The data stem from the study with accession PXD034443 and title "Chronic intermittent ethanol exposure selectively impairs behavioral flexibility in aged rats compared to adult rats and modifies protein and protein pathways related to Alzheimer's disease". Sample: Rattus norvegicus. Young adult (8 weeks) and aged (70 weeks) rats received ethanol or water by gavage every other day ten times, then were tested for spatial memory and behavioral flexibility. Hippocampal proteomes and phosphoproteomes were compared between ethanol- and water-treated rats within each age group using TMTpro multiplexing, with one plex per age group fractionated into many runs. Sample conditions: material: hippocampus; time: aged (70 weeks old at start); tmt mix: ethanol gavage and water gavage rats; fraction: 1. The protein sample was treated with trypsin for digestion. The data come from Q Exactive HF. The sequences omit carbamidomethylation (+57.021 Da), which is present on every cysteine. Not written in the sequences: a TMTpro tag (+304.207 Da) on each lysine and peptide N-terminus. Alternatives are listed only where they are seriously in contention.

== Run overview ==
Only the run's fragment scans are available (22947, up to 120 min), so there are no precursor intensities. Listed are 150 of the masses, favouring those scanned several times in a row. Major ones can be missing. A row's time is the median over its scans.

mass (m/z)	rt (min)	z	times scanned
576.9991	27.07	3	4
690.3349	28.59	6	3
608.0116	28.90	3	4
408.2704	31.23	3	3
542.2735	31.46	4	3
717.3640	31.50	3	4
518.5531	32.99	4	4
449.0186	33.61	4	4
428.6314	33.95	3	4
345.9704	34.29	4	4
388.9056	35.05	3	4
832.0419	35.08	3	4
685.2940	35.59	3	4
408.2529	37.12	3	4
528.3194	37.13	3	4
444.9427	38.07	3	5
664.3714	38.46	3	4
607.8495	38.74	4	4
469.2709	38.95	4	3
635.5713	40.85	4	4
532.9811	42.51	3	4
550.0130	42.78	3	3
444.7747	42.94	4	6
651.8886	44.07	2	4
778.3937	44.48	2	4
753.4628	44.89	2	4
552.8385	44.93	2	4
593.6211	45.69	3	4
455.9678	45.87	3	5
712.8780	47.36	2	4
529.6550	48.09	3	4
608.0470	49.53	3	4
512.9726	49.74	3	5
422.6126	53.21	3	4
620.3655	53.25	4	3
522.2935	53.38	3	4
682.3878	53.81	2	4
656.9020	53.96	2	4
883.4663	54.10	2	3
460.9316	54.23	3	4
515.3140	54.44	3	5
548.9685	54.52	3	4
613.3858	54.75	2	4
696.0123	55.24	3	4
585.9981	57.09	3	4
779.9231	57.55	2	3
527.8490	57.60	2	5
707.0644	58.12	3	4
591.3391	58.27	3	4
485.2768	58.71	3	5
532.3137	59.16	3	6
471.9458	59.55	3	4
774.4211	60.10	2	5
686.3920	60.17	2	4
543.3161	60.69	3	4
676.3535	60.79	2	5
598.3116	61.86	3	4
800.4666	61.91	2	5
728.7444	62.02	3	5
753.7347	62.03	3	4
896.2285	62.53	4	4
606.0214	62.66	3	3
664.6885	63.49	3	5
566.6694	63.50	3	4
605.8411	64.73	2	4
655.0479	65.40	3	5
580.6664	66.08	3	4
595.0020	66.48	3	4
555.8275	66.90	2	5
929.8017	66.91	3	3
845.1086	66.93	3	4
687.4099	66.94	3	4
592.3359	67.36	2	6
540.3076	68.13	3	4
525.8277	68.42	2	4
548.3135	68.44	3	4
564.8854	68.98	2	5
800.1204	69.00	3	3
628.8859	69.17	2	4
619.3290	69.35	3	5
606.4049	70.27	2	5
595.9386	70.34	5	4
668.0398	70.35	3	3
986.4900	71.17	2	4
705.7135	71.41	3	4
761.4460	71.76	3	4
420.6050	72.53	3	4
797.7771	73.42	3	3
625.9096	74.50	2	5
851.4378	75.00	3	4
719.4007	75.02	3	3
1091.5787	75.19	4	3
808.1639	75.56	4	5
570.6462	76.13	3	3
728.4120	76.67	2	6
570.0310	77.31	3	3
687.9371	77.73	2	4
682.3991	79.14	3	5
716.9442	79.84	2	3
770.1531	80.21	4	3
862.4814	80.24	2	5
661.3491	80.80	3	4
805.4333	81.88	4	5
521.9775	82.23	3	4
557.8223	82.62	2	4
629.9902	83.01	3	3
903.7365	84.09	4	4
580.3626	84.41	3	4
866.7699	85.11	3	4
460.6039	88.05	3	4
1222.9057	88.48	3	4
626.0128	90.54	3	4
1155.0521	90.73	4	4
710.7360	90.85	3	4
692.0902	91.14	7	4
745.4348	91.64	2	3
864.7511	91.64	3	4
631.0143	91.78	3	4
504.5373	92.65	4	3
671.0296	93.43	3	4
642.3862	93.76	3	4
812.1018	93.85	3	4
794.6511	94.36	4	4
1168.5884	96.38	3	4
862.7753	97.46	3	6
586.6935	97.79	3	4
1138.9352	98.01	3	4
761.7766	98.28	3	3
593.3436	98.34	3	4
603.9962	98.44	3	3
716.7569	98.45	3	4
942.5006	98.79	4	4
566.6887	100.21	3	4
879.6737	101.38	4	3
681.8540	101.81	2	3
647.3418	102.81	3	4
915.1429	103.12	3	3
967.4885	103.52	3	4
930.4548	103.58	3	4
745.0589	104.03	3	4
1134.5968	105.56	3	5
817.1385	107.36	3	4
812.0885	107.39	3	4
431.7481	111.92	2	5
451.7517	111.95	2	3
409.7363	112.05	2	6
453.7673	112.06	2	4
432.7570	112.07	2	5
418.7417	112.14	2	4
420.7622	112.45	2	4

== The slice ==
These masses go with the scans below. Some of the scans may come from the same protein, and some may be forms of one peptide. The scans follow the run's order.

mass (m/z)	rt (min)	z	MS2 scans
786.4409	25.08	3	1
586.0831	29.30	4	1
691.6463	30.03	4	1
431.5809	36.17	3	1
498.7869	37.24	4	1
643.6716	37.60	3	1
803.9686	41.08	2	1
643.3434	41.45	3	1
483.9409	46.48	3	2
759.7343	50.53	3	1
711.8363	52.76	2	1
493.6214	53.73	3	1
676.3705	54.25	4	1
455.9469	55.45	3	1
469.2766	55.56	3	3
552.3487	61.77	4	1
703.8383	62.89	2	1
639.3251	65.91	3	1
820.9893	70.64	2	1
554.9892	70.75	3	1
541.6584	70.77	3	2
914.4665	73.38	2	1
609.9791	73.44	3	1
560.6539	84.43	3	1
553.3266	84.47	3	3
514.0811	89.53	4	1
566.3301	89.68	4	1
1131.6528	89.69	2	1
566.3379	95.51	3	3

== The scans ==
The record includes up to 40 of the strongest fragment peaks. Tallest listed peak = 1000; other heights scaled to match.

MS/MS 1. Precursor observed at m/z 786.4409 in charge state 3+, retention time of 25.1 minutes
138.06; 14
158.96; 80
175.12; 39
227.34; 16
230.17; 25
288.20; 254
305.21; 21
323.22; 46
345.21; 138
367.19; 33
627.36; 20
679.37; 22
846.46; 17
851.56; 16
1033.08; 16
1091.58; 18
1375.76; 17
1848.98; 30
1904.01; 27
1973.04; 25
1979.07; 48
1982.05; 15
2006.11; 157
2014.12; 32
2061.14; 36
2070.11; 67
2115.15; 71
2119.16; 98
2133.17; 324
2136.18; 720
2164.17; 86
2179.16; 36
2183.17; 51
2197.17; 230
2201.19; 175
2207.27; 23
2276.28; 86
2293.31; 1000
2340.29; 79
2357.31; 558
Fragment ions: 175.12 [y1]; 288.20 [y2]; 851.56 [b2]; 1375.76 [b6]; 2070.11 [b9]; 679.37 [b6-18^2]; 2006.11 [b9-64]; 2357.31 [precursor]; 305.21 [tag ion]
Call: KNHEEEM(ox)KDLR (prob. 0.90)
From: Keratin, type I cytoskeletal 10 (KRT10, P13645, Homo sapiens) (or a close relative), a common contaminant

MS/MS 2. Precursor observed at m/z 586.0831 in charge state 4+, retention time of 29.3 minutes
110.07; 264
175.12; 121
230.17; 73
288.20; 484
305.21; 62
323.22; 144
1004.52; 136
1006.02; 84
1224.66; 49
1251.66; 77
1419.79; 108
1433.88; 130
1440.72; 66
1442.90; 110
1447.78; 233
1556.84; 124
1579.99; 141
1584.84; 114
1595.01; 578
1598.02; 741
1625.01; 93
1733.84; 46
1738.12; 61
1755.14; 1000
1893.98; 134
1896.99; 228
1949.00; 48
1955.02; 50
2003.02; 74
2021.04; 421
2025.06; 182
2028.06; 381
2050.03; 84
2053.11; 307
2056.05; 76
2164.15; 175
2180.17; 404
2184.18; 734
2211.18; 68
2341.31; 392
Fragment ions: 175.12 [y1]; 288.20 [y2]; 1224.66 [y7]; 2341.31 [precursor]; 110.07 [imm. H]; 305.21 [tag ion]
Call: KNHEEEMKDLR (prob. 0.90)
From: Keratin, type I cytoskeletal 10 (KRT10, P13645, Homo sapiens) (or a close relative), a common contaminant

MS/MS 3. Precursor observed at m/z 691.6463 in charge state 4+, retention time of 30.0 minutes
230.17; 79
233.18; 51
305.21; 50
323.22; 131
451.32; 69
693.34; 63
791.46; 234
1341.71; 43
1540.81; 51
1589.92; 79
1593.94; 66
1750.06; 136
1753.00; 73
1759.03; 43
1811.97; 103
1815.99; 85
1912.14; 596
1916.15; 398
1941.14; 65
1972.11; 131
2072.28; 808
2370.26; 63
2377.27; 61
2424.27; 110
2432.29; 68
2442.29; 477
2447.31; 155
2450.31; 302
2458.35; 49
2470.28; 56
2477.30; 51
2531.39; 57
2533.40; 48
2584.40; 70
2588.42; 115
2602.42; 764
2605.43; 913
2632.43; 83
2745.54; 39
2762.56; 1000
Fragment ions: 451.32 [y1]; 791.46 [y4]; 693.34 [b4]; 1341.71 [b7]; 1540.81 [b9]; 305.21 [tag ion]
Call: ESGDKSEAQKPNEK (prob. 0.90)
From: Hypoxia up-regulated protein 1 (Hyou1, Q63617)

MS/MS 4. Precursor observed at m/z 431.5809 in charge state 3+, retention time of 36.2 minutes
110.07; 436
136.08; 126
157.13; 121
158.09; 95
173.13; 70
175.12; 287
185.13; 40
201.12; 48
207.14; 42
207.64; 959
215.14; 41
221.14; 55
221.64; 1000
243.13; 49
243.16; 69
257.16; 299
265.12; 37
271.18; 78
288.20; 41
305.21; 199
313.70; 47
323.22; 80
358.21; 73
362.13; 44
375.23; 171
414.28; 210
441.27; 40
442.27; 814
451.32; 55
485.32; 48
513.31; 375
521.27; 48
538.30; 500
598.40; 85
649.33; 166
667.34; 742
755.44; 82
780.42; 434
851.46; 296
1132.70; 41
Fragment ions: 175.12 [y1]; 288.20 [y2]; 375.23 [y3]; 538.30 [y4]; 667.34 [y5]; 780.42 [y6]; 851.46 [y7]; 442.27 [b1]; 221.64 [b1^2]; 513.31 [b2]; 257.16 [b2^2]; 313.70 [b3^2]; 755.44 [b4]; 158.09 [y1-17]; 271.18 [y2-17]; 358.21 [y3-17]; 521.27 [y4-17]; 649.33 [y5-18]; 414.28 [a1]; 485.32 [a2]; 598.40 [a3]; 157.13 [internal AL-28]; 173.13 [internal SL-28]; 185.13 [internal AL]; 201.12 [internal SL]; 215.14 [internal LE-28]; 243.13 [internal LE]; 110.07 [imm. H]; 136.08 [imm. Y]; 305.21 [tag ion]
Call: HALEYSLR (prob. 0.99)
From: Limbic system-associated membrane protein (Lsamp, Q62813)

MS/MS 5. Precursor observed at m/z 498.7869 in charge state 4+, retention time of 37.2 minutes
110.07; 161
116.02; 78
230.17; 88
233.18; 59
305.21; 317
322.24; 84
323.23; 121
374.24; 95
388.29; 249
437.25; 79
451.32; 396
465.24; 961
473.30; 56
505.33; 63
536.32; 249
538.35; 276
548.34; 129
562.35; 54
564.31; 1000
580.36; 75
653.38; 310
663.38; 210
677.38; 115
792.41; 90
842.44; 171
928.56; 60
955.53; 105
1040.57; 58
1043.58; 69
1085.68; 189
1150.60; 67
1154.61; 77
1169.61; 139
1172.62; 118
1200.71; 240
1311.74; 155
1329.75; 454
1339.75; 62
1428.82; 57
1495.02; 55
Fragment ions: 451.32 [y1]; 538.35 [y2]; 653.38 [y3]; 1085.68 [y4]; 1200.71 [y5]; 1329.75 [y6]; 1428.82 [y7]; 465.24 [b1]; 564.31 [b2]; 663.38 [b3]; 1339.75 [b6]; 1311.74 [y6-18]; 437.25 [a1]; 536.32 [a2]; 548.34 [internal DK]; 677.38 [internal EDK]; 792.41 [internal EDKN(deam)]; 305.21 [tag ion]
Call: CVVEDKN(deam)SK (prob. 0.99)
From: Limbic system-associated membrane protein (Lsamp, Q62813)

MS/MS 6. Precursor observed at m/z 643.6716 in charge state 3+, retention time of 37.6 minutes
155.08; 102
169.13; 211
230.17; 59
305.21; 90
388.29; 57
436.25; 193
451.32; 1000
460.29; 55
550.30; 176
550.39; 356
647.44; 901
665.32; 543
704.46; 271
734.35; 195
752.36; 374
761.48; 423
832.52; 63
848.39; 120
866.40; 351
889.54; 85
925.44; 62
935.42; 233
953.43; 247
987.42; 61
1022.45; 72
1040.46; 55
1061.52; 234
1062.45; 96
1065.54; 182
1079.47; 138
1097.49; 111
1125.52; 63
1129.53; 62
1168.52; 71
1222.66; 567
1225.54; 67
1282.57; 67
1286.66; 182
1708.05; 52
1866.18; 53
Fragment ions: 451.32 [y1]; 550.39 [y2]; 647.44 [y3]; 704.46 [y4]; 761.48 [y5]; 832.52 [y6]; 889.54 [y7]; 436.25 [b1]; 550.30 [b2]; 665.32 [b3]; 752.36 [b4]; 866.40 [b5]; 953.43 [b6]; 1040.46 [b7]; 1097.49 [b8]; 1168.52 [b9]; 1225.54 [b10]; 1282.57 [b11]; 734.35 [b4-18]; 848.39 [b5-18]; 935.42 [b6-18]; 1022.45 [b7-18]; 1079.47 [b8-18]; 925.44 [a6]; 155.08 [internal GP]; 305.21 [tag ion]
Call: MNDSNSSGAGGPVK (prob. 0.99)
From: Ras-related protein Rab-8B (Rab8b, P70550)

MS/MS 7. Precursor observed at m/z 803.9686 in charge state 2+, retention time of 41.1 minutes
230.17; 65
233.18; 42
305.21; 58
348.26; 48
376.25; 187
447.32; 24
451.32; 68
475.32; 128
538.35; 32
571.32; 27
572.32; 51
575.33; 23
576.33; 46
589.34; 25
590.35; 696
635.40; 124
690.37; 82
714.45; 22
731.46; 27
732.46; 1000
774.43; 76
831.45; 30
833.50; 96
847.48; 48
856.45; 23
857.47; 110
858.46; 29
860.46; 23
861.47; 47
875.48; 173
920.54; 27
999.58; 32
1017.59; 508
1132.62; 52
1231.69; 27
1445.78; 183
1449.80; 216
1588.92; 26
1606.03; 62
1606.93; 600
Fragment ions: 451.32 [y1]; 538.35 [y2]; 635.40 [y3]; 732.46 [y4]; 833.50 [y5]; 920.54 [y6]; 1017.59 [y7]; 1132.62 [y8]; 1231.69 [y9]; 376.25 [b1]; 475.32 [b2]; 590.35 [b3]; 774.43 [b5]; 875.48 [b6]; 714.45 [y4-18]; 999.58 [y7-18]; 857.47 [b6-18]; 348.26 [a1]; 447.32 [a2]; 847.48 [a6]; 1606.93 [precursor]; 305.21 [tag ion]
Call: AVDPSTPPSK (prob. 0.99)
From: Lysophosphatidic acid phosphatase type 6 (Acp6, F6Q1U6)

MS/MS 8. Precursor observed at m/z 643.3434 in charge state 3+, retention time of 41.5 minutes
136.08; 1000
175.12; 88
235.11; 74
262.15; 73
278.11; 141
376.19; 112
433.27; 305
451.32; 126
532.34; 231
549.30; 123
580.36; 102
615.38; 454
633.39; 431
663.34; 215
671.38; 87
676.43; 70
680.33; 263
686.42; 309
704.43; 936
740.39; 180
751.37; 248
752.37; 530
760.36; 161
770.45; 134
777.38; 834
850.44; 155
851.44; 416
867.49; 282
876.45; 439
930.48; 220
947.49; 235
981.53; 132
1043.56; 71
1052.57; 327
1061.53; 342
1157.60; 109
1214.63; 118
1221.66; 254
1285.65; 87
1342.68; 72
Fragment ions: 175.12 [y1]; 262.15 [y2]; 549.30 [y5]; 663.34 [y6]; 777.38 [y7]; 876.45 [y8]; 947.49 [y9]; 1061.53 [y10]; 433.27 [b1]; 532.34 [b2]; 633.39 [b3]; 704.43 [b4]; 867.49 [b5]; 981.53 [b6]; 1052.57 [b7]; 760.36 [y7-17]; 615.38 [b3-18]; 686.42 [b4-18]; 676.43 [a4]; 235.11 [internal AY]; 278.11 [internal YN]; 136.08 [imm. Y]
Call: QVTAYNAVNNSTVSR (prob. 0.99)
From: Plexin-A4 (Plxna4, D3ZES7)

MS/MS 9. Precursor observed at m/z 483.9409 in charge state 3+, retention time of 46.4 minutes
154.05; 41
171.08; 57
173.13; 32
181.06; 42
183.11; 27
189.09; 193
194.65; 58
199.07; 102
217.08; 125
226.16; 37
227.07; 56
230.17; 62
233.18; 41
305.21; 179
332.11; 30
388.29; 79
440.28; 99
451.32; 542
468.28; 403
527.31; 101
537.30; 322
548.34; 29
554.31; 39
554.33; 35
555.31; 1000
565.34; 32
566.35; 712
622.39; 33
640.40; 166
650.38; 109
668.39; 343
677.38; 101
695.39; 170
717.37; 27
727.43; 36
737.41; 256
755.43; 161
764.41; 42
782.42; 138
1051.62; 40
Fragment ions: 451.32 [y1]; 226.16 [y1^2]; 566.35 [y2]; 695.39 [y3]; 782.42 [y4]; 468.28 [b1]; 555.31 [b2]; 668.39 [b3]; 755.43 [b4]; 548.34 [y2-18]; 677.38 [y3-18]; 764.41 [y4-18]; 537.30 [b2-18]; 650.38 [b3-18]; 737.41 [b4-18]; 440.28 [a1]; 527.31 [a2]; 640.40 [a3]; 727.43 [a4]; 189.09 [internal SE-28]; 199.07 [internal SE-18]; 217.08 [internal SE]; 332.11 [internal SED]; 305.21 [tag ion]
Call: YSLSEDK (prob. 0.99)
From: Plexin-A4 (Plxna4, D3ZES7)

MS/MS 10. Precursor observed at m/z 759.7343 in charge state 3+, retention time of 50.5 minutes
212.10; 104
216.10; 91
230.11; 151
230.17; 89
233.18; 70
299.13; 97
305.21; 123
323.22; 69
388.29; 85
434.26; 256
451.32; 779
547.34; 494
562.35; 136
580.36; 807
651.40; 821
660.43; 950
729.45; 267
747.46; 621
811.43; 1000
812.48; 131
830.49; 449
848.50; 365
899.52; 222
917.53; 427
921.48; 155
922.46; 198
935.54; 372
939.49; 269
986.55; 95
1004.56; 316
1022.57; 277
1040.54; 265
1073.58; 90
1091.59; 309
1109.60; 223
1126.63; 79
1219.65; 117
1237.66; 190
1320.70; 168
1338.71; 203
Fragment ions: 451.32 [y1]; 580.36 [y2]; 651.40 [y3]; 811.43 [y4]; 939.49 [y5]; 1040.54 [y6]; 434.26 [b1]; 547.34 [b2]; 660.43 [b3]; 747.46 [b4]; 848.50 [b5]; 935.54 [b6]; 1022.57 [b7]; 1109.60 [b8]; 1237.66 [b9]; 1338.71 [b10]; 562.35 [y2-18]; 921.48 [y5-18]; 729.45 [b4-18]; 830.49 [b5-18]; 917.53 [b6-18]; 1004.56 [b7-18]; 1091.59 [b8-18]; 1219.65 [b9-18]; 1320.70 [b10-18]; 212.10 [internal QT-18]; 216.10 [internal SQ]; 230.11 [internal QT]; 305.21 [tag ion]
Call: ELLSTSSSQTQCAEK (prob. 0.99)
From: WD repeat-containing protein 91 (Wdr91, B2RYI0)

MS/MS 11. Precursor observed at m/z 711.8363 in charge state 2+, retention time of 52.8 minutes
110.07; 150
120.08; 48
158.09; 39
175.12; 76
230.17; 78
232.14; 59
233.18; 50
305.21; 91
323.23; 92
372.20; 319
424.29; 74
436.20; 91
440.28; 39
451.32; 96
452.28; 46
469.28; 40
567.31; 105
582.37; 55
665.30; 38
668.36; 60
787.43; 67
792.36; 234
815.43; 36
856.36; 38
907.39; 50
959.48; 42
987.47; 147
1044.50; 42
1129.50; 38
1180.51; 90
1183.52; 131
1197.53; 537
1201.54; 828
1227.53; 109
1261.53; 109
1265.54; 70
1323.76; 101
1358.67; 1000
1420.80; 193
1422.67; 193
Fragment ions: 175.12 [y1]; 232.14 [y2]; 436.20 [y4]; 856.36 [y8]; 452.28 [b1]; 567.31 [b2]; 668.36 [b3]; 815.43 [b4]; 987.47 [b6]; 1044.50 [b7]; 158.09 [y1-17]; 372.20 [y4-64]; 792.36 [y8-64]; 907.39 [y9-64]; 424.29 [a1]; 787.43 [a4]; 959.48 [a6]; 1422.67 [precursor]; 120.08 [imm. F]; 305.21 [tag ion]
Call: FDTFGDGM(ox)GR (prob. 0.99)
From: Metabotropic glutamate receptor 3 (Grm3, P31422)

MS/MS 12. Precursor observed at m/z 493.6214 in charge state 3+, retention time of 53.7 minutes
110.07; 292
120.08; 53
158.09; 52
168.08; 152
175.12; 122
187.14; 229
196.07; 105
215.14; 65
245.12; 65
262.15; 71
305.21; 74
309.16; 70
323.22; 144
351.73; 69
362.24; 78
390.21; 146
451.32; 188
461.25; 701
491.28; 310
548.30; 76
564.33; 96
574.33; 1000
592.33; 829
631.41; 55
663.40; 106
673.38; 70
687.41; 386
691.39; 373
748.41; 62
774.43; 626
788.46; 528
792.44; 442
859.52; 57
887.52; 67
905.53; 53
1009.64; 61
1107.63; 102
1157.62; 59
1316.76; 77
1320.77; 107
Fragment ions: 175.12 [y1]; 262.15 [y2]; 390.21 [y3]; 461.25 [y4]; 574.33 [y5]; 687.41 [y6]; 788.46 [y7]; 362.24 [b1]; 491.28 [b2]; 592.33 [b3]; 691.39 [b4]; 792.44 [b5]; 905.53 [b6]; 158.09 [y1-17]; 245.12 [y2-17]; 673.38 [b4-18]; 774.43 [b5-18]; 564.33 [a3]; 663.40 [a4]; 187.14 [internal TI-28]; 215.14 [internal TI]; 305.21 [tag ion]
Call: GETVTILAQSR (prob. 0.99)
From: Tight junction protein 2 (Tjp2, A0ABK0LFN1)

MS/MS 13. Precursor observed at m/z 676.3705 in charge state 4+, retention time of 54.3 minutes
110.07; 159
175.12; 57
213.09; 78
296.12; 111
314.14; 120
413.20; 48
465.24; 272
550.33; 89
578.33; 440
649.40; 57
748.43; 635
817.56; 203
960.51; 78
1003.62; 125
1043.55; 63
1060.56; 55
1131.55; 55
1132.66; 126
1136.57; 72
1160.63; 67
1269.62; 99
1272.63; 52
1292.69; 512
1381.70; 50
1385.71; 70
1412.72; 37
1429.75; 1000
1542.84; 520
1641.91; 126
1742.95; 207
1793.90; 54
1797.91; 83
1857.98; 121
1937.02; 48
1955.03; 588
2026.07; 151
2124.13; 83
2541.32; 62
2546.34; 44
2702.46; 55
Fragment ions: 175.12 [y1]; 817.56 [y4]; 1003.62 [y6]; 1132.66 [y7]; 1292.69 [y8]; 1429.75 [y9]; 1542.84 [y10]; 1641.91 [y11]; 1742.95 [y12]; 1857.98 [y13]; 1955.03 [y14]; 2026.07 [y15]; 465.24 [b1]; 578.33 [b2]; 748.43 [b4]; 960.51 [b6]; 1160.63 [b8]; 1412.72 [y9-17]; 1937.02 [y14-18]; 1043.55 [b7-18]; 550.33 [a2]; 649.40 [a3]; 2702.46 [precursor]; 213.09 [internal PD]; 296.12 [internal PDT-18]; 314.14 [internal PDT]; 413.20 [internal PDTV]; 110.07 [imm. H]
Call: CIVAPDTVIHCEGEPIKR (prob. 0.99)
From: Transitional endoplasmic reticulum ATPase (Vcp, P46462)

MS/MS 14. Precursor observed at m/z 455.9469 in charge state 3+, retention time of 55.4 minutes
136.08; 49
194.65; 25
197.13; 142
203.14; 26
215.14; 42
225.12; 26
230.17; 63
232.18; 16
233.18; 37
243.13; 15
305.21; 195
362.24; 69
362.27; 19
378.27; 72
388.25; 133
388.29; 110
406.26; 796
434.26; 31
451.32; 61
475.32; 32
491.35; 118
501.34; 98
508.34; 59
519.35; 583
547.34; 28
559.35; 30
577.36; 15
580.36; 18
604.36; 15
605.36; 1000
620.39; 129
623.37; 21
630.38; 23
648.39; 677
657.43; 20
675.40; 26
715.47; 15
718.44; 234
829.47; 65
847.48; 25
Fragment ions: 451.32 [y1]; 508.34 [y2]; 605.36 [y3]; 718.44 [y4]; 847.48 [y5]; 406.26 [b1]; 519.35 [b2]; 648.39 [b3]; 829.47 [y5-18]; 501.34 [b2-18]; 630.38 [b3-18]; 378.27 [a1]; 491.35 [a2]; 620.39 [a3]; 215.14 [internal IE-28]; 225.12 [internal IE-18]; 243.13 [internal IE]; 305.21 [tag ion]
Call: TIELD(-h2o)GK (prob. 0.85)
From: Ras-related protein Rab-8B (Rab8b, P70550) (or a close relative)

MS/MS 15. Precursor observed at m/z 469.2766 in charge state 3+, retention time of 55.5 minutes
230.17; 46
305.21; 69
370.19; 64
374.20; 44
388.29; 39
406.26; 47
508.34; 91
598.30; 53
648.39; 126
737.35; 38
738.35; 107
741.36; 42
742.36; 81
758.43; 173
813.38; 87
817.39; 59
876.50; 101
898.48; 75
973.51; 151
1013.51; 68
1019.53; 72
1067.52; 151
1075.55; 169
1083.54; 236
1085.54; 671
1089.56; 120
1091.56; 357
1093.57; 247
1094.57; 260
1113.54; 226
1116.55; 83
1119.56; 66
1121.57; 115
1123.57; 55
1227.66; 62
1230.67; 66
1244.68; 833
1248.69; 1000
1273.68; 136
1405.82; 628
Fragment ions: none
Call: none found

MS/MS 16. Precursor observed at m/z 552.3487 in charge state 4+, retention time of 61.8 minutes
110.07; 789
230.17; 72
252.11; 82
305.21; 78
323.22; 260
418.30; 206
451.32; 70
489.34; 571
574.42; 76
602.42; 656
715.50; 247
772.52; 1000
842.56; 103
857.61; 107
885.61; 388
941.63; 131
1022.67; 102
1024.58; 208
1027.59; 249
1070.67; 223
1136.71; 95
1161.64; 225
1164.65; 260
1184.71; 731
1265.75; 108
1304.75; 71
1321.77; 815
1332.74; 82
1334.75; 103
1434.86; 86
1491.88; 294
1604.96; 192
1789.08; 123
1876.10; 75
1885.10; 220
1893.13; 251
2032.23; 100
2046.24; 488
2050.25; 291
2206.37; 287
Fragment ions: 1434.86 [y11]; 1491.88 [y12]; 1604.96 [y13]; 1789.08 [y15]; 418.30 [b1]; 489.34 [b2]; 602.42 [b3]; 715.50 [b4]; 772.52 [b5]; 574.42 [a3]; 2206.37 [precursor]; 305.21 [tag ion]
Call: IALLGDAAVGKTSLLR (prob. 0.75)
From: a variant or close relative of Ras-related protein Rab-8B (Rab8b, P70550), if the peptide is right

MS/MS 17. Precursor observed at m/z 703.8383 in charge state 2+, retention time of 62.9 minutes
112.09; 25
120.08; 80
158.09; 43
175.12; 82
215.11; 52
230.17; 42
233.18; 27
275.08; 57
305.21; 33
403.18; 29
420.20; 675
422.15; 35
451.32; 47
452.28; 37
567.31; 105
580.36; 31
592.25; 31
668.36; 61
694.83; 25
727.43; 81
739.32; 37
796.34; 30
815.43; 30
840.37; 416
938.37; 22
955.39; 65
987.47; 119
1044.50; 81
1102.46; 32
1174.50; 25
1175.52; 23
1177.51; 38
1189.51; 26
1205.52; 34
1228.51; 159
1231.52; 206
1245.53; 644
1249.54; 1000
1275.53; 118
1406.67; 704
Relative to scan 11, this peptide measures about 16.00 Da lighter. The peaks in common include that scan's b1, b2, b3, b4, b6, b7 and y1. Moved by the same mass: that scan's y4 to 420.20, y8 to 840.37.
Fragment ions: 175.12 [y1]; 420.20 [y4]; 592.25 [y6]; 739.32 [y7]; 840.37 [y8]; 955.39 [y9]; 452.28 [b1]; 567.31 [b2]; 668.36 [b3]; 815.43 [b4]; 987.47 [b6]; 1044.50 [b7]; 158.09 [y1-17]; 215.11 [y2-17]; 403.18 [y4-17]; 938.37 [y9-17]; 694.83 [precursor-18^2]; 1406.67 [precursor]; 112.09 [imm. R-17]; 120.08 [imm. F]; 305.21 [tag ion]
Call: FDTFGDGMGR (prob. 0.99)
From: Metabotropic glutamate receptor 3 (Grm3, P31422)

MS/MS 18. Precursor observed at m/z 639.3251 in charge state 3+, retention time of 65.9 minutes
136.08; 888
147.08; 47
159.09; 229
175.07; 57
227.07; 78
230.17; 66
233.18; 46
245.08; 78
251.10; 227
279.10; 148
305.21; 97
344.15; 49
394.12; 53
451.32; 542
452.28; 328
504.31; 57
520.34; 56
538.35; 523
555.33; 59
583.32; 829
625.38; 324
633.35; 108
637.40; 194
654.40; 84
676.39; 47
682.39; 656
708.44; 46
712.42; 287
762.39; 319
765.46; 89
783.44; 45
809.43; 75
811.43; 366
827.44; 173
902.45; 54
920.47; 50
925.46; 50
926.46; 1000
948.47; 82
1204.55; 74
Fragment ions: 451.32 [y1]; 538.35 [y2]; 625.38 [y3]; 712.42 [y4]; 827.44 [y5]; 452.28 [b1]; 583.32 [b2]; 682.39 [b3]; 811.43 [b4]; 926.46 [b5]; 1204.55 [b7]; 520.34 [y2-18]; 809.43 [y5-18]; 555.33 [a2]; 654.40 [a3]; 783.44 [a4]; 147.08 [internal SS-28]; 175.07 [internal SS]; 227.07 [internal ED-18]; 245.08 [internal ED]; 251.10 [internal DY-28]; 279.10 [internal DY]; 344.15 [internal VED]; 394.12 [internal DYD]; 136.08 [imm. Y]; 305.21 [tag ion]
Call: FMVEDYDSSSK (prob. 0.99)
From: 1-phosphatidylinositol 4,5-bisphosphate phosphodiesterase delta-1 (Plcd1, P10688)

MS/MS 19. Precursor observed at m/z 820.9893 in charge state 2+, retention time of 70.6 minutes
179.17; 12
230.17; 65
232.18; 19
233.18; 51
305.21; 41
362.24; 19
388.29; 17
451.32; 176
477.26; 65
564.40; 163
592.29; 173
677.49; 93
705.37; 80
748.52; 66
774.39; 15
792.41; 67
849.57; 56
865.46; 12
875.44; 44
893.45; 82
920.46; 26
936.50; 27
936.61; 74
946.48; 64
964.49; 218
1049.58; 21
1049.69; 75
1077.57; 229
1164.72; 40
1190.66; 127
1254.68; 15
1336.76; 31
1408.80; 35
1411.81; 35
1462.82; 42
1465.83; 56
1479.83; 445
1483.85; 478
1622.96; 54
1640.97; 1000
Fragment ions: 451.32 [y1]; 564.40 [y2]; 677.49 [y3]; 748.52 [y4]; 849.57 [y5]; 936.61 [y6]; 1049.69 [y7]; 1164.72 [y8]; 362.24 [b1]; 477.26 [b2]; 592.29 [b3]; 705.37 [b4]; 792.41 [b5]; 893.45 [b6]; 964.49 [b7]; 1077.57 [b8]; 1190.66 [b9]; 774.39 [b5-18]; 875.44 [b6-18]; 946.48 [b7-18]; 865.46 [a6]; 936.50 [a7]; 1049.58 [a8]; 1640.97 [precursor]; 305.21 [tag ion]
Call: GDDLSTAILK (prob. 0.99)
From: Transitional endoplasmic reticulum ATPase (Vcp, P46462)

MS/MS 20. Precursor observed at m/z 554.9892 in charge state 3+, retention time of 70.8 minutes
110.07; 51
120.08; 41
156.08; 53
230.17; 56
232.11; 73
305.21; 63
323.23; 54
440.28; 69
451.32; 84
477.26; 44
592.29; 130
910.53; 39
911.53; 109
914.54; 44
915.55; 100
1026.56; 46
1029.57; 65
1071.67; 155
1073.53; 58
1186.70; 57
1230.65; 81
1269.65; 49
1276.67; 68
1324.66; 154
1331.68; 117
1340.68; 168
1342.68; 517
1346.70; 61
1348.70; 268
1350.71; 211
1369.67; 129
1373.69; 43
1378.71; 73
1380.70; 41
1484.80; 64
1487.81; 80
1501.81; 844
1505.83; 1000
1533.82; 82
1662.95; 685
Fragment ions: none
Call: unassigned

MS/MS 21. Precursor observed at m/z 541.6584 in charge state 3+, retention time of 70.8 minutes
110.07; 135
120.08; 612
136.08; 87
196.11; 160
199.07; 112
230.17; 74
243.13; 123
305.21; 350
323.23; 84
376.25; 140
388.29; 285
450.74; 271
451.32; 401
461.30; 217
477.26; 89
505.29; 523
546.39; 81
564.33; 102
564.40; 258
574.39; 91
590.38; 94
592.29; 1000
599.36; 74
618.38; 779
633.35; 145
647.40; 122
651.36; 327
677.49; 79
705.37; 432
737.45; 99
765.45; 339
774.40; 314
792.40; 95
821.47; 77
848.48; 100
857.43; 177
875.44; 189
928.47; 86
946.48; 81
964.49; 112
Compared with scan 19, this peptide measures about 18.01 Da lighter. Recurring here: that scan's b2, b3, b4, b5, y1, y2 and y3. Shifted by that mass: that scan's b6 to 875.44, b7 to 946.48.
Fragment ions: 451.32 [y1]; 564.40 [y2]; 677.49 [y3]; 477.26 [b2]; 592.29 [b3]; 705.37 [b4]; 792.40 [b5]; 875.44 [b6]; 946.48 [b7]; 546.39 [y2-18]; 774.40 [b5-18]; 857.43 [b6-18]; 928.47 [b7-18]; 305.21 [tag ion]
Call: GDDLST(-h2o)AILK (prob. 0.80) / GDDLS(-h2o)TAILK (prob. 0.10)
The fragments leave the site open.
From: Transitional endoplasmic reticulum ATPase (Vcp, P46462)

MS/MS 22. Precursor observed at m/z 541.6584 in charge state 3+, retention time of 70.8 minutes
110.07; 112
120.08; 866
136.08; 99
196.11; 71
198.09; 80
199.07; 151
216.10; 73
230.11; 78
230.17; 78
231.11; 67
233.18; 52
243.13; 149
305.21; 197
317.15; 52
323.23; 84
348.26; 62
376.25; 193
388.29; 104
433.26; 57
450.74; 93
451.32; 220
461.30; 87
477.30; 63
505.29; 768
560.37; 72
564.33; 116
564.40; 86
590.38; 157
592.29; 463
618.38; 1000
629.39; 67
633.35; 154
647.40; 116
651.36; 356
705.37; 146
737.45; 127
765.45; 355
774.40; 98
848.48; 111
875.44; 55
Fragment ions: 451.32 [y1]; 564.40 [y2]; 592.29 [b3]; 705.37 [b4]; 774.40 [b5]; 875.44 [b6]; 305.21 [tag ion]
Call: GDDLS(-h2o)TAILK (prob. 0.20) / GDDLST(-h2o)AILK (prob. 0.15)
The fragments leave the site open.
From: Transitional endoplasmic reticulum ATPase (Vcp, P46462), if the peptide is right

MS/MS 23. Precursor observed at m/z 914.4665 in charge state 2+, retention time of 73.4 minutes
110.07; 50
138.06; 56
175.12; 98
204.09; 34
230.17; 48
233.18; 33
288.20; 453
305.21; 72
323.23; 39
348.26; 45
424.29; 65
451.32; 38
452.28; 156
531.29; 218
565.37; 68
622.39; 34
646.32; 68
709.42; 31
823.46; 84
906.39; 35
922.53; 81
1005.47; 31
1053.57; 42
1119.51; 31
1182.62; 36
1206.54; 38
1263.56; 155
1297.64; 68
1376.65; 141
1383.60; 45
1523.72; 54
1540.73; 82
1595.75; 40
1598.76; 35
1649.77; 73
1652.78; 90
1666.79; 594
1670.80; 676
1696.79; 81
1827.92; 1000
Fragment ions: 175.12 [y1]; 288.20 [y2]; 531.29 [y4]; 646.32 [y5]; 906.39 [y7]; 1005.47 [y8]; 1119.51 [y9]; 1206.54 [y10]; 1263.56 [y11]; 1376.65 [y12]; 452.28 [b1]; 565.37 [b2]; 622.39 [b3]; 709.42 [b4]; 823.46 [b5]; 922.53 [b6]; 1053.57 [b7]; 1182.62 [b8]; 1297.64 [b9]; 1540.73 [b11]; 424.29 [a1]; 1827.92 [precursor]; 305.21 [tag ion]
Call: FLGSNVMEDQDLR (prob. 0.99)
From: Ankyrin repeat and sterile alpha motif domain containing 1A (Anks1a, A0A8I6AJG9)

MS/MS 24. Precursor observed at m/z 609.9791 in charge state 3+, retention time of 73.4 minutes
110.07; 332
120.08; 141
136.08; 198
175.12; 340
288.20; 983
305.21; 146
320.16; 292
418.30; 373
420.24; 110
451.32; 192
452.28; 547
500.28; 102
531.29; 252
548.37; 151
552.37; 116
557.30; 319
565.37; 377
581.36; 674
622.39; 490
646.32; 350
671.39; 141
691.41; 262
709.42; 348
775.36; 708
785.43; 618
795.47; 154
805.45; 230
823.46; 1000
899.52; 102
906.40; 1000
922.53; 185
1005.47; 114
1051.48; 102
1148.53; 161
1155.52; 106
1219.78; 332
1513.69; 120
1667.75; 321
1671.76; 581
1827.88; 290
The same neutral mass as scan 23, in a different charge state and at about the same time. The peaks in common include that scan's b5, b6, y1, y2, y4, y5, y7 and y8.
Fragment ions: 175.12 [y1]; 288.20 [y2]; 531.29 [y4]; 646.32 [y5]; 775.36 [y6]; 906.40 [y7]; 1005.47 [y8]; 452.28 [b1]; 565.37 [b2]; 622.39 [b3]; 709.42 [b4]; 823.46 [b5]; 922.53 [b6]; 691.41 [b4-18]; 805.45 [b5-18]; 795.47 [a5]; 120.08 [imm. F]; 305.21 [tag ion]
Call: FLGSNVMEDQDLR (prob. 0.99)
From: Ankyrin repeat and sterile alpha motif domain containing 1A (Anks1a, A0A8I6AJG9)

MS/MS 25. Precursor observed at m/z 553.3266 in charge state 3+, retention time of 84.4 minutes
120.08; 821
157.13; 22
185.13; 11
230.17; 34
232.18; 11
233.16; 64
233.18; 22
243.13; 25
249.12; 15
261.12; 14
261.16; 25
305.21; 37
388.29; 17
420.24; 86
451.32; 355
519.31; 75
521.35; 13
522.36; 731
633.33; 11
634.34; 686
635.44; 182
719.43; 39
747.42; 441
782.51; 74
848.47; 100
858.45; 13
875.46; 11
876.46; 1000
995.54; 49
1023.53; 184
Fragment ions: 451.32 [y1]; 522.36 [y2]; 635.44 [y3]; 782.51 [y4]; 420.24 [b1]; 519.31 [b2]; 634.34 [b3]; 747.42 [b4]; 876.46 [b5]; 1023.53 [b6]; 858.45 [b5-18]; 719.43 [a4]; 848.47 [a5]; 995.54 [a6]; 157.13 [internal LA-28]; 185.13 [internal LA]; 233.16 [internal FL-28]; 243.13 [internal LE]; 261.16 [internal FL]; 120.08 [imm. F]; 305.21 [tag ion]
Call: DVDLEFLAK (prob. 0.99)
From: Transitional endoplasmic reticulum ATPase (Vcp, P46462)

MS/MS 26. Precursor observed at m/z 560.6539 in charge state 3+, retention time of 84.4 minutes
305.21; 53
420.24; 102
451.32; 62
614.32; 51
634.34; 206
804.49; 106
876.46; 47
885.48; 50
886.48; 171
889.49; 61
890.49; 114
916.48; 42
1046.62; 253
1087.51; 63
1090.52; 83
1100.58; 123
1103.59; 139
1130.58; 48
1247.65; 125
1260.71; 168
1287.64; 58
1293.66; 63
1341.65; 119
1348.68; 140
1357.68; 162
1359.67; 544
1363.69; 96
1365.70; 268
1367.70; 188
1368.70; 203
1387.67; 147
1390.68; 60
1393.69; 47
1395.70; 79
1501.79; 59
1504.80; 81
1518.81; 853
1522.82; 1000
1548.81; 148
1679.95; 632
Fragment ions: none
Call: none found

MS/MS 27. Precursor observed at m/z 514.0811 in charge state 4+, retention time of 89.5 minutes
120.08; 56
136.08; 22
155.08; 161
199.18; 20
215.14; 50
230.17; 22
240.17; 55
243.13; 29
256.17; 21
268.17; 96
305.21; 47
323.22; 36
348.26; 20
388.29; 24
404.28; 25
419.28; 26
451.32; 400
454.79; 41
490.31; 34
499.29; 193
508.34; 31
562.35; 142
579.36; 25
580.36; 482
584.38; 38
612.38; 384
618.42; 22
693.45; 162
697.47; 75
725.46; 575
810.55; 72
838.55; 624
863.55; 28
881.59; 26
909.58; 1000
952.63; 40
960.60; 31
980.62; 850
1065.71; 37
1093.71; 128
Fragment ions: 451.32 [y1]; 580.36 [y2]; 693.45 [y3]; 863.55 [y5]; 960.60 [y6]; 499.29 [b2]; 612.38 [b3]; 725.46 [b4]; 838.55 [b5]; 909.58 [b6]; 980.62 [b7]; 1093.71 [b8]; 562.35 [y2-18]; 584.38 [a3]; 697.47 [a4]; 810.55 [a5]; 881.59 [a6]; 952.63 [a7]; 1065.71 [a8]; 155.08 [internal PG]; 215.14 [internal LE-28]; 243.13 [internal LE]; 256.17 [internal LAA]; 268.17 [internal IPG]; 305.21 [tag ion]
Call: GHLLLAAIPGLLEK (prob. 0.99)
From: TAP binding protein (Tapbp, A0ABK0LGP5)

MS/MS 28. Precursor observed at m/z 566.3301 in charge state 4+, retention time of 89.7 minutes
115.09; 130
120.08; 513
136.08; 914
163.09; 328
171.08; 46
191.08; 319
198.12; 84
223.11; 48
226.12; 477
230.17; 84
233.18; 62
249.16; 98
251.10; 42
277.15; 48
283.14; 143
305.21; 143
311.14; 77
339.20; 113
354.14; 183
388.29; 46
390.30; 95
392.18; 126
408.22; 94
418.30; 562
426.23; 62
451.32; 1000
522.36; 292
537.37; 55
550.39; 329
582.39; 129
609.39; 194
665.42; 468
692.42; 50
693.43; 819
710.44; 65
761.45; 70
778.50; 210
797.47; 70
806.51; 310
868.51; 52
Fragment ions: 451.32 [y1]; 522.36 [y2]; 609.39 [y3]; 710.44 [y4]; 797.47 [y5]; 868.51 [y6]; 418.30 [b1]; 693.43 [b3]; 806.51 [b4]; 692.42 [y4-18]; 390.30 [a1]; 537.37 [a2]; 198.12 [internal PQ-28]; 223.11 [internal SY-28]; 226.12 [internal PQ]; 251.10 [internal SY]; 339.20 [internal QIP]; 426.23 [internal PQIS]; 120.08 [imm. F]; 136.08 [imm. Y]; 305.21 [tag ion]
Call: LFQIPQISYASTSAK (prob. 0.99)
From: Metabotropic glutamate receptor 3 (Grm3, P31422) (or a close relative)

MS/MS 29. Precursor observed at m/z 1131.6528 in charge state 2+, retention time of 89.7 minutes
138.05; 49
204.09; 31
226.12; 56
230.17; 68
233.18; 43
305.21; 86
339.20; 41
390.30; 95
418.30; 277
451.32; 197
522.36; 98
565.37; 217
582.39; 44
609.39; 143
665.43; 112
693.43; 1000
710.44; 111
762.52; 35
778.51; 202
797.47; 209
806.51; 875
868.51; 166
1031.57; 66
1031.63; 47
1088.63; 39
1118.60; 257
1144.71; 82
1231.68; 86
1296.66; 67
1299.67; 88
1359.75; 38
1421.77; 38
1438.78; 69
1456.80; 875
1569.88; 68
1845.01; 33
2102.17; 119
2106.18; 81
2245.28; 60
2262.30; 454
Same neutral mass as scan 28, in a different charge state and at about the same time. Recurring here: scan 28's b3, b4, y1, y2, y3, y4, y5 and y6.
Fragment ions: 451.32 [y1]; 522.36 [y2]; 609.39 [y3]; 710.44 [y4]; 797.47 [y5]; 868.51 [y6]; 1031.57 [y7]; 1118.60 [y8]; 1231.68 [y9]; 1359.75 [y10]; 1456.80 [y11]; 1569.88 [y12]; 1845.01 [y14]; 418.30 [b1]; 565.37 [b2]; 693.43 [b3]; 806.51 [b4]; 1031.63 [b6]; 1144.71 [b7]; 1438.78 [y11-18]; 390.30 [a1]; 665.43 [a3]; 778.51 [a4]; 2262.30 [precursor]; 226.12 [internal PQ]; 339.20 [internal QIP]; 305.21 [tag ion]
Call: LFQIPQISYASTSAK (prob. 0.99)
From: Metabotropic glutamate receptor 3 (Grm3, P31422) (or a close relative)

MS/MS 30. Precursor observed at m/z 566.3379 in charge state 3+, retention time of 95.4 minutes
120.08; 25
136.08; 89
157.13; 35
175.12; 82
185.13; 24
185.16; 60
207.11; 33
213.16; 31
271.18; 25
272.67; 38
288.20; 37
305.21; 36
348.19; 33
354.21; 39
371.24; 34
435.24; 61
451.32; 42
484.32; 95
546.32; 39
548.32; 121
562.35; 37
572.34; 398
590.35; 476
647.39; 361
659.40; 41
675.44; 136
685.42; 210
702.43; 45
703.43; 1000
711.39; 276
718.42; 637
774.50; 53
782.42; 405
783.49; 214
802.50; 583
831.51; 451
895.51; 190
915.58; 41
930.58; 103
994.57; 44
Fragment ions: 175.12 [y1]; 288.20 [y2]; 435.24 [y3]; 548.32 [y4]; 711.39 [y5]; 782.42 [y6]; 895.51 [y7]; 994.57 [y8]; 590.35 [b3]; 703.43 [b4]; 802.50 [b5]; 915.58 [b6]; 271.18 [y2-17]; 371.24 [y3-64]; 484.32 [y4-64]; 647.39 [y5-64]; 718.42 [y6-64]; 831.51 [y7-64]; 930.58 [y8-64]; 572.34 [b3-18]; 685.42 [b4-18]; 562.35 [a3]; 675.44 [a4]; 774.50 [a5]; 157.13 [internal IA-28]; 185.13 [internal IA]; 185.16 [internal LV-28]; 213.16 [internal LV]; 348.19 [internal IAY]; 136.08 [imm. Y]; 305.21 [tag ion]
Call: SPTLVIAYLM(ox)LR (prob. 0.99)
From: Dual specificity protein phosphatase (Dusp3, A0ABK0LDS2)

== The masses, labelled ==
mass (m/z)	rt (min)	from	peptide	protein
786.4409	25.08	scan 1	KNHEEEM(ox)KDLR	KRT10 of Homo sapiens (or a close relative), a contaminant
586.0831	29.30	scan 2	KNHEEEMKDLR	KRT10 of Homo sapiens (or a close relative), a contaminant
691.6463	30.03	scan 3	ESGDKSEAQKPNEK	Hyou1
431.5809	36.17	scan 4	HALEYSLR	Lsamp
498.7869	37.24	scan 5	CVVEDKN(deam)SK	Lsamp
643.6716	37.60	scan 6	MNDSNSSGAGGPVK	Rab8b
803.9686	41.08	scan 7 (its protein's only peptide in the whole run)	AVDPSTPPSK	Acp6 (rests on one peptide)
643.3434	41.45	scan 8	QVTAYNAVNNSTVSR	Plxna4
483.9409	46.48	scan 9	YSLSEDK	Plxna4
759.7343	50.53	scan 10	ELLSTSSSQTQCAEK	Wdr91
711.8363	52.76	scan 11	FDTFGDGM(ox)GR	Grm3
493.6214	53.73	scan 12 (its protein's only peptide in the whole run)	GETVTILAQSR	Tjp2 (rests on one peptide)
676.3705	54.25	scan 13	CIVAPDTVIHCEGEPIKR	Vcp
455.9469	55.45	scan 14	TIELD(-h2o)GK	Rab8b (or a close relative)
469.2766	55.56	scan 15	unassigned	-
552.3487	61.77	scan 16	IALLGDAAVGKTSLLR (uncertain)	a variant or close relative of Rab8b, if the peptide is right
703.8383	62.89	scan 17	FDTFGDGMGR	Grm3
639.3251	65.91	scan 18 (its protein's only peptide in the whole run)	FMVEDYDSSSK	Plcd1 (rests on one peptide)
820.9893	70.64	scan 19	GDDLSTAILK	Vcp
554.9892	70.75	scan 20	unassigned	-
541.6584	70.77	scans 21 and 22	GDDLST(-h2o)AILK (site uncertain)	Vcp
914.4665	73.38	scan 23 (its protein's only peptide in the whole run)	FLGSNVMEDQDLR	Anks1a (rests on one peptide)
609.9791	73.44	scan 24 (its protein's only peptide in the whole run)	FLGSNVMEDQDLR	Anks1a (rests on one peptide)
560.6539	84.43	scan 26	unassigned	-
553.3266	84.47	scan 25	DVDLEFLAK	Vcp
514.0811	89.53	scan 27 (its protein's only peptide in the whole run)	GHLLLAAIPGLLEK	Tapbp (rests on one peptide)
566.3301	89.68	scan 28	LFQIPQISYASTSAK	Grm3 (or a close relative)
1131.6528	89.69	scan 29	LFQIPQISYASTSAK	Grm3 (or a close relative)
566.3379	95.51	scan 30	SPTLVIAYLM(ox)LR	Dusp3

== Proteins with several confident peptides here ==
- Scans 4 and 5: 2 peptides of Limbic system-associated membrane protein (Lsamp, Q62813). These scans cover residues 53-61 and 90-97 of its 338 residues.
- Scans 6 and 14: 2 peptides of Ras-related protein Rab-8B (Rab8b, P70550). These scans cover residues 49-55 and 177-190 of its 207 residues. 1 of the peptides could also come from a close relative. Scan 16 may belong here too.
- Scans 8 and 9: 2 peptides of Plexin-A4 (Plxna4, D3ZES7). These scans cover residues 1482-1488 and 1600-1614 of its 1893 residues.
- Scans 11, 17, 28 and 29: 2 peptides of Metabotropic glutamate receptor 3 (Grm3, P31422). These scans cover residues 163-177 and 456-465 of its 879 residues. 1 of the peptides could also come from a close relative.
- Scans 13, 19, 21 and 25: 3 peptides of Transitional endoplasmic reticulum ATPase (Vcp, P46462). These scans cover residues 9-18, 174-191 and 669-677 of its 806 residues. Scan 22 may belong here too.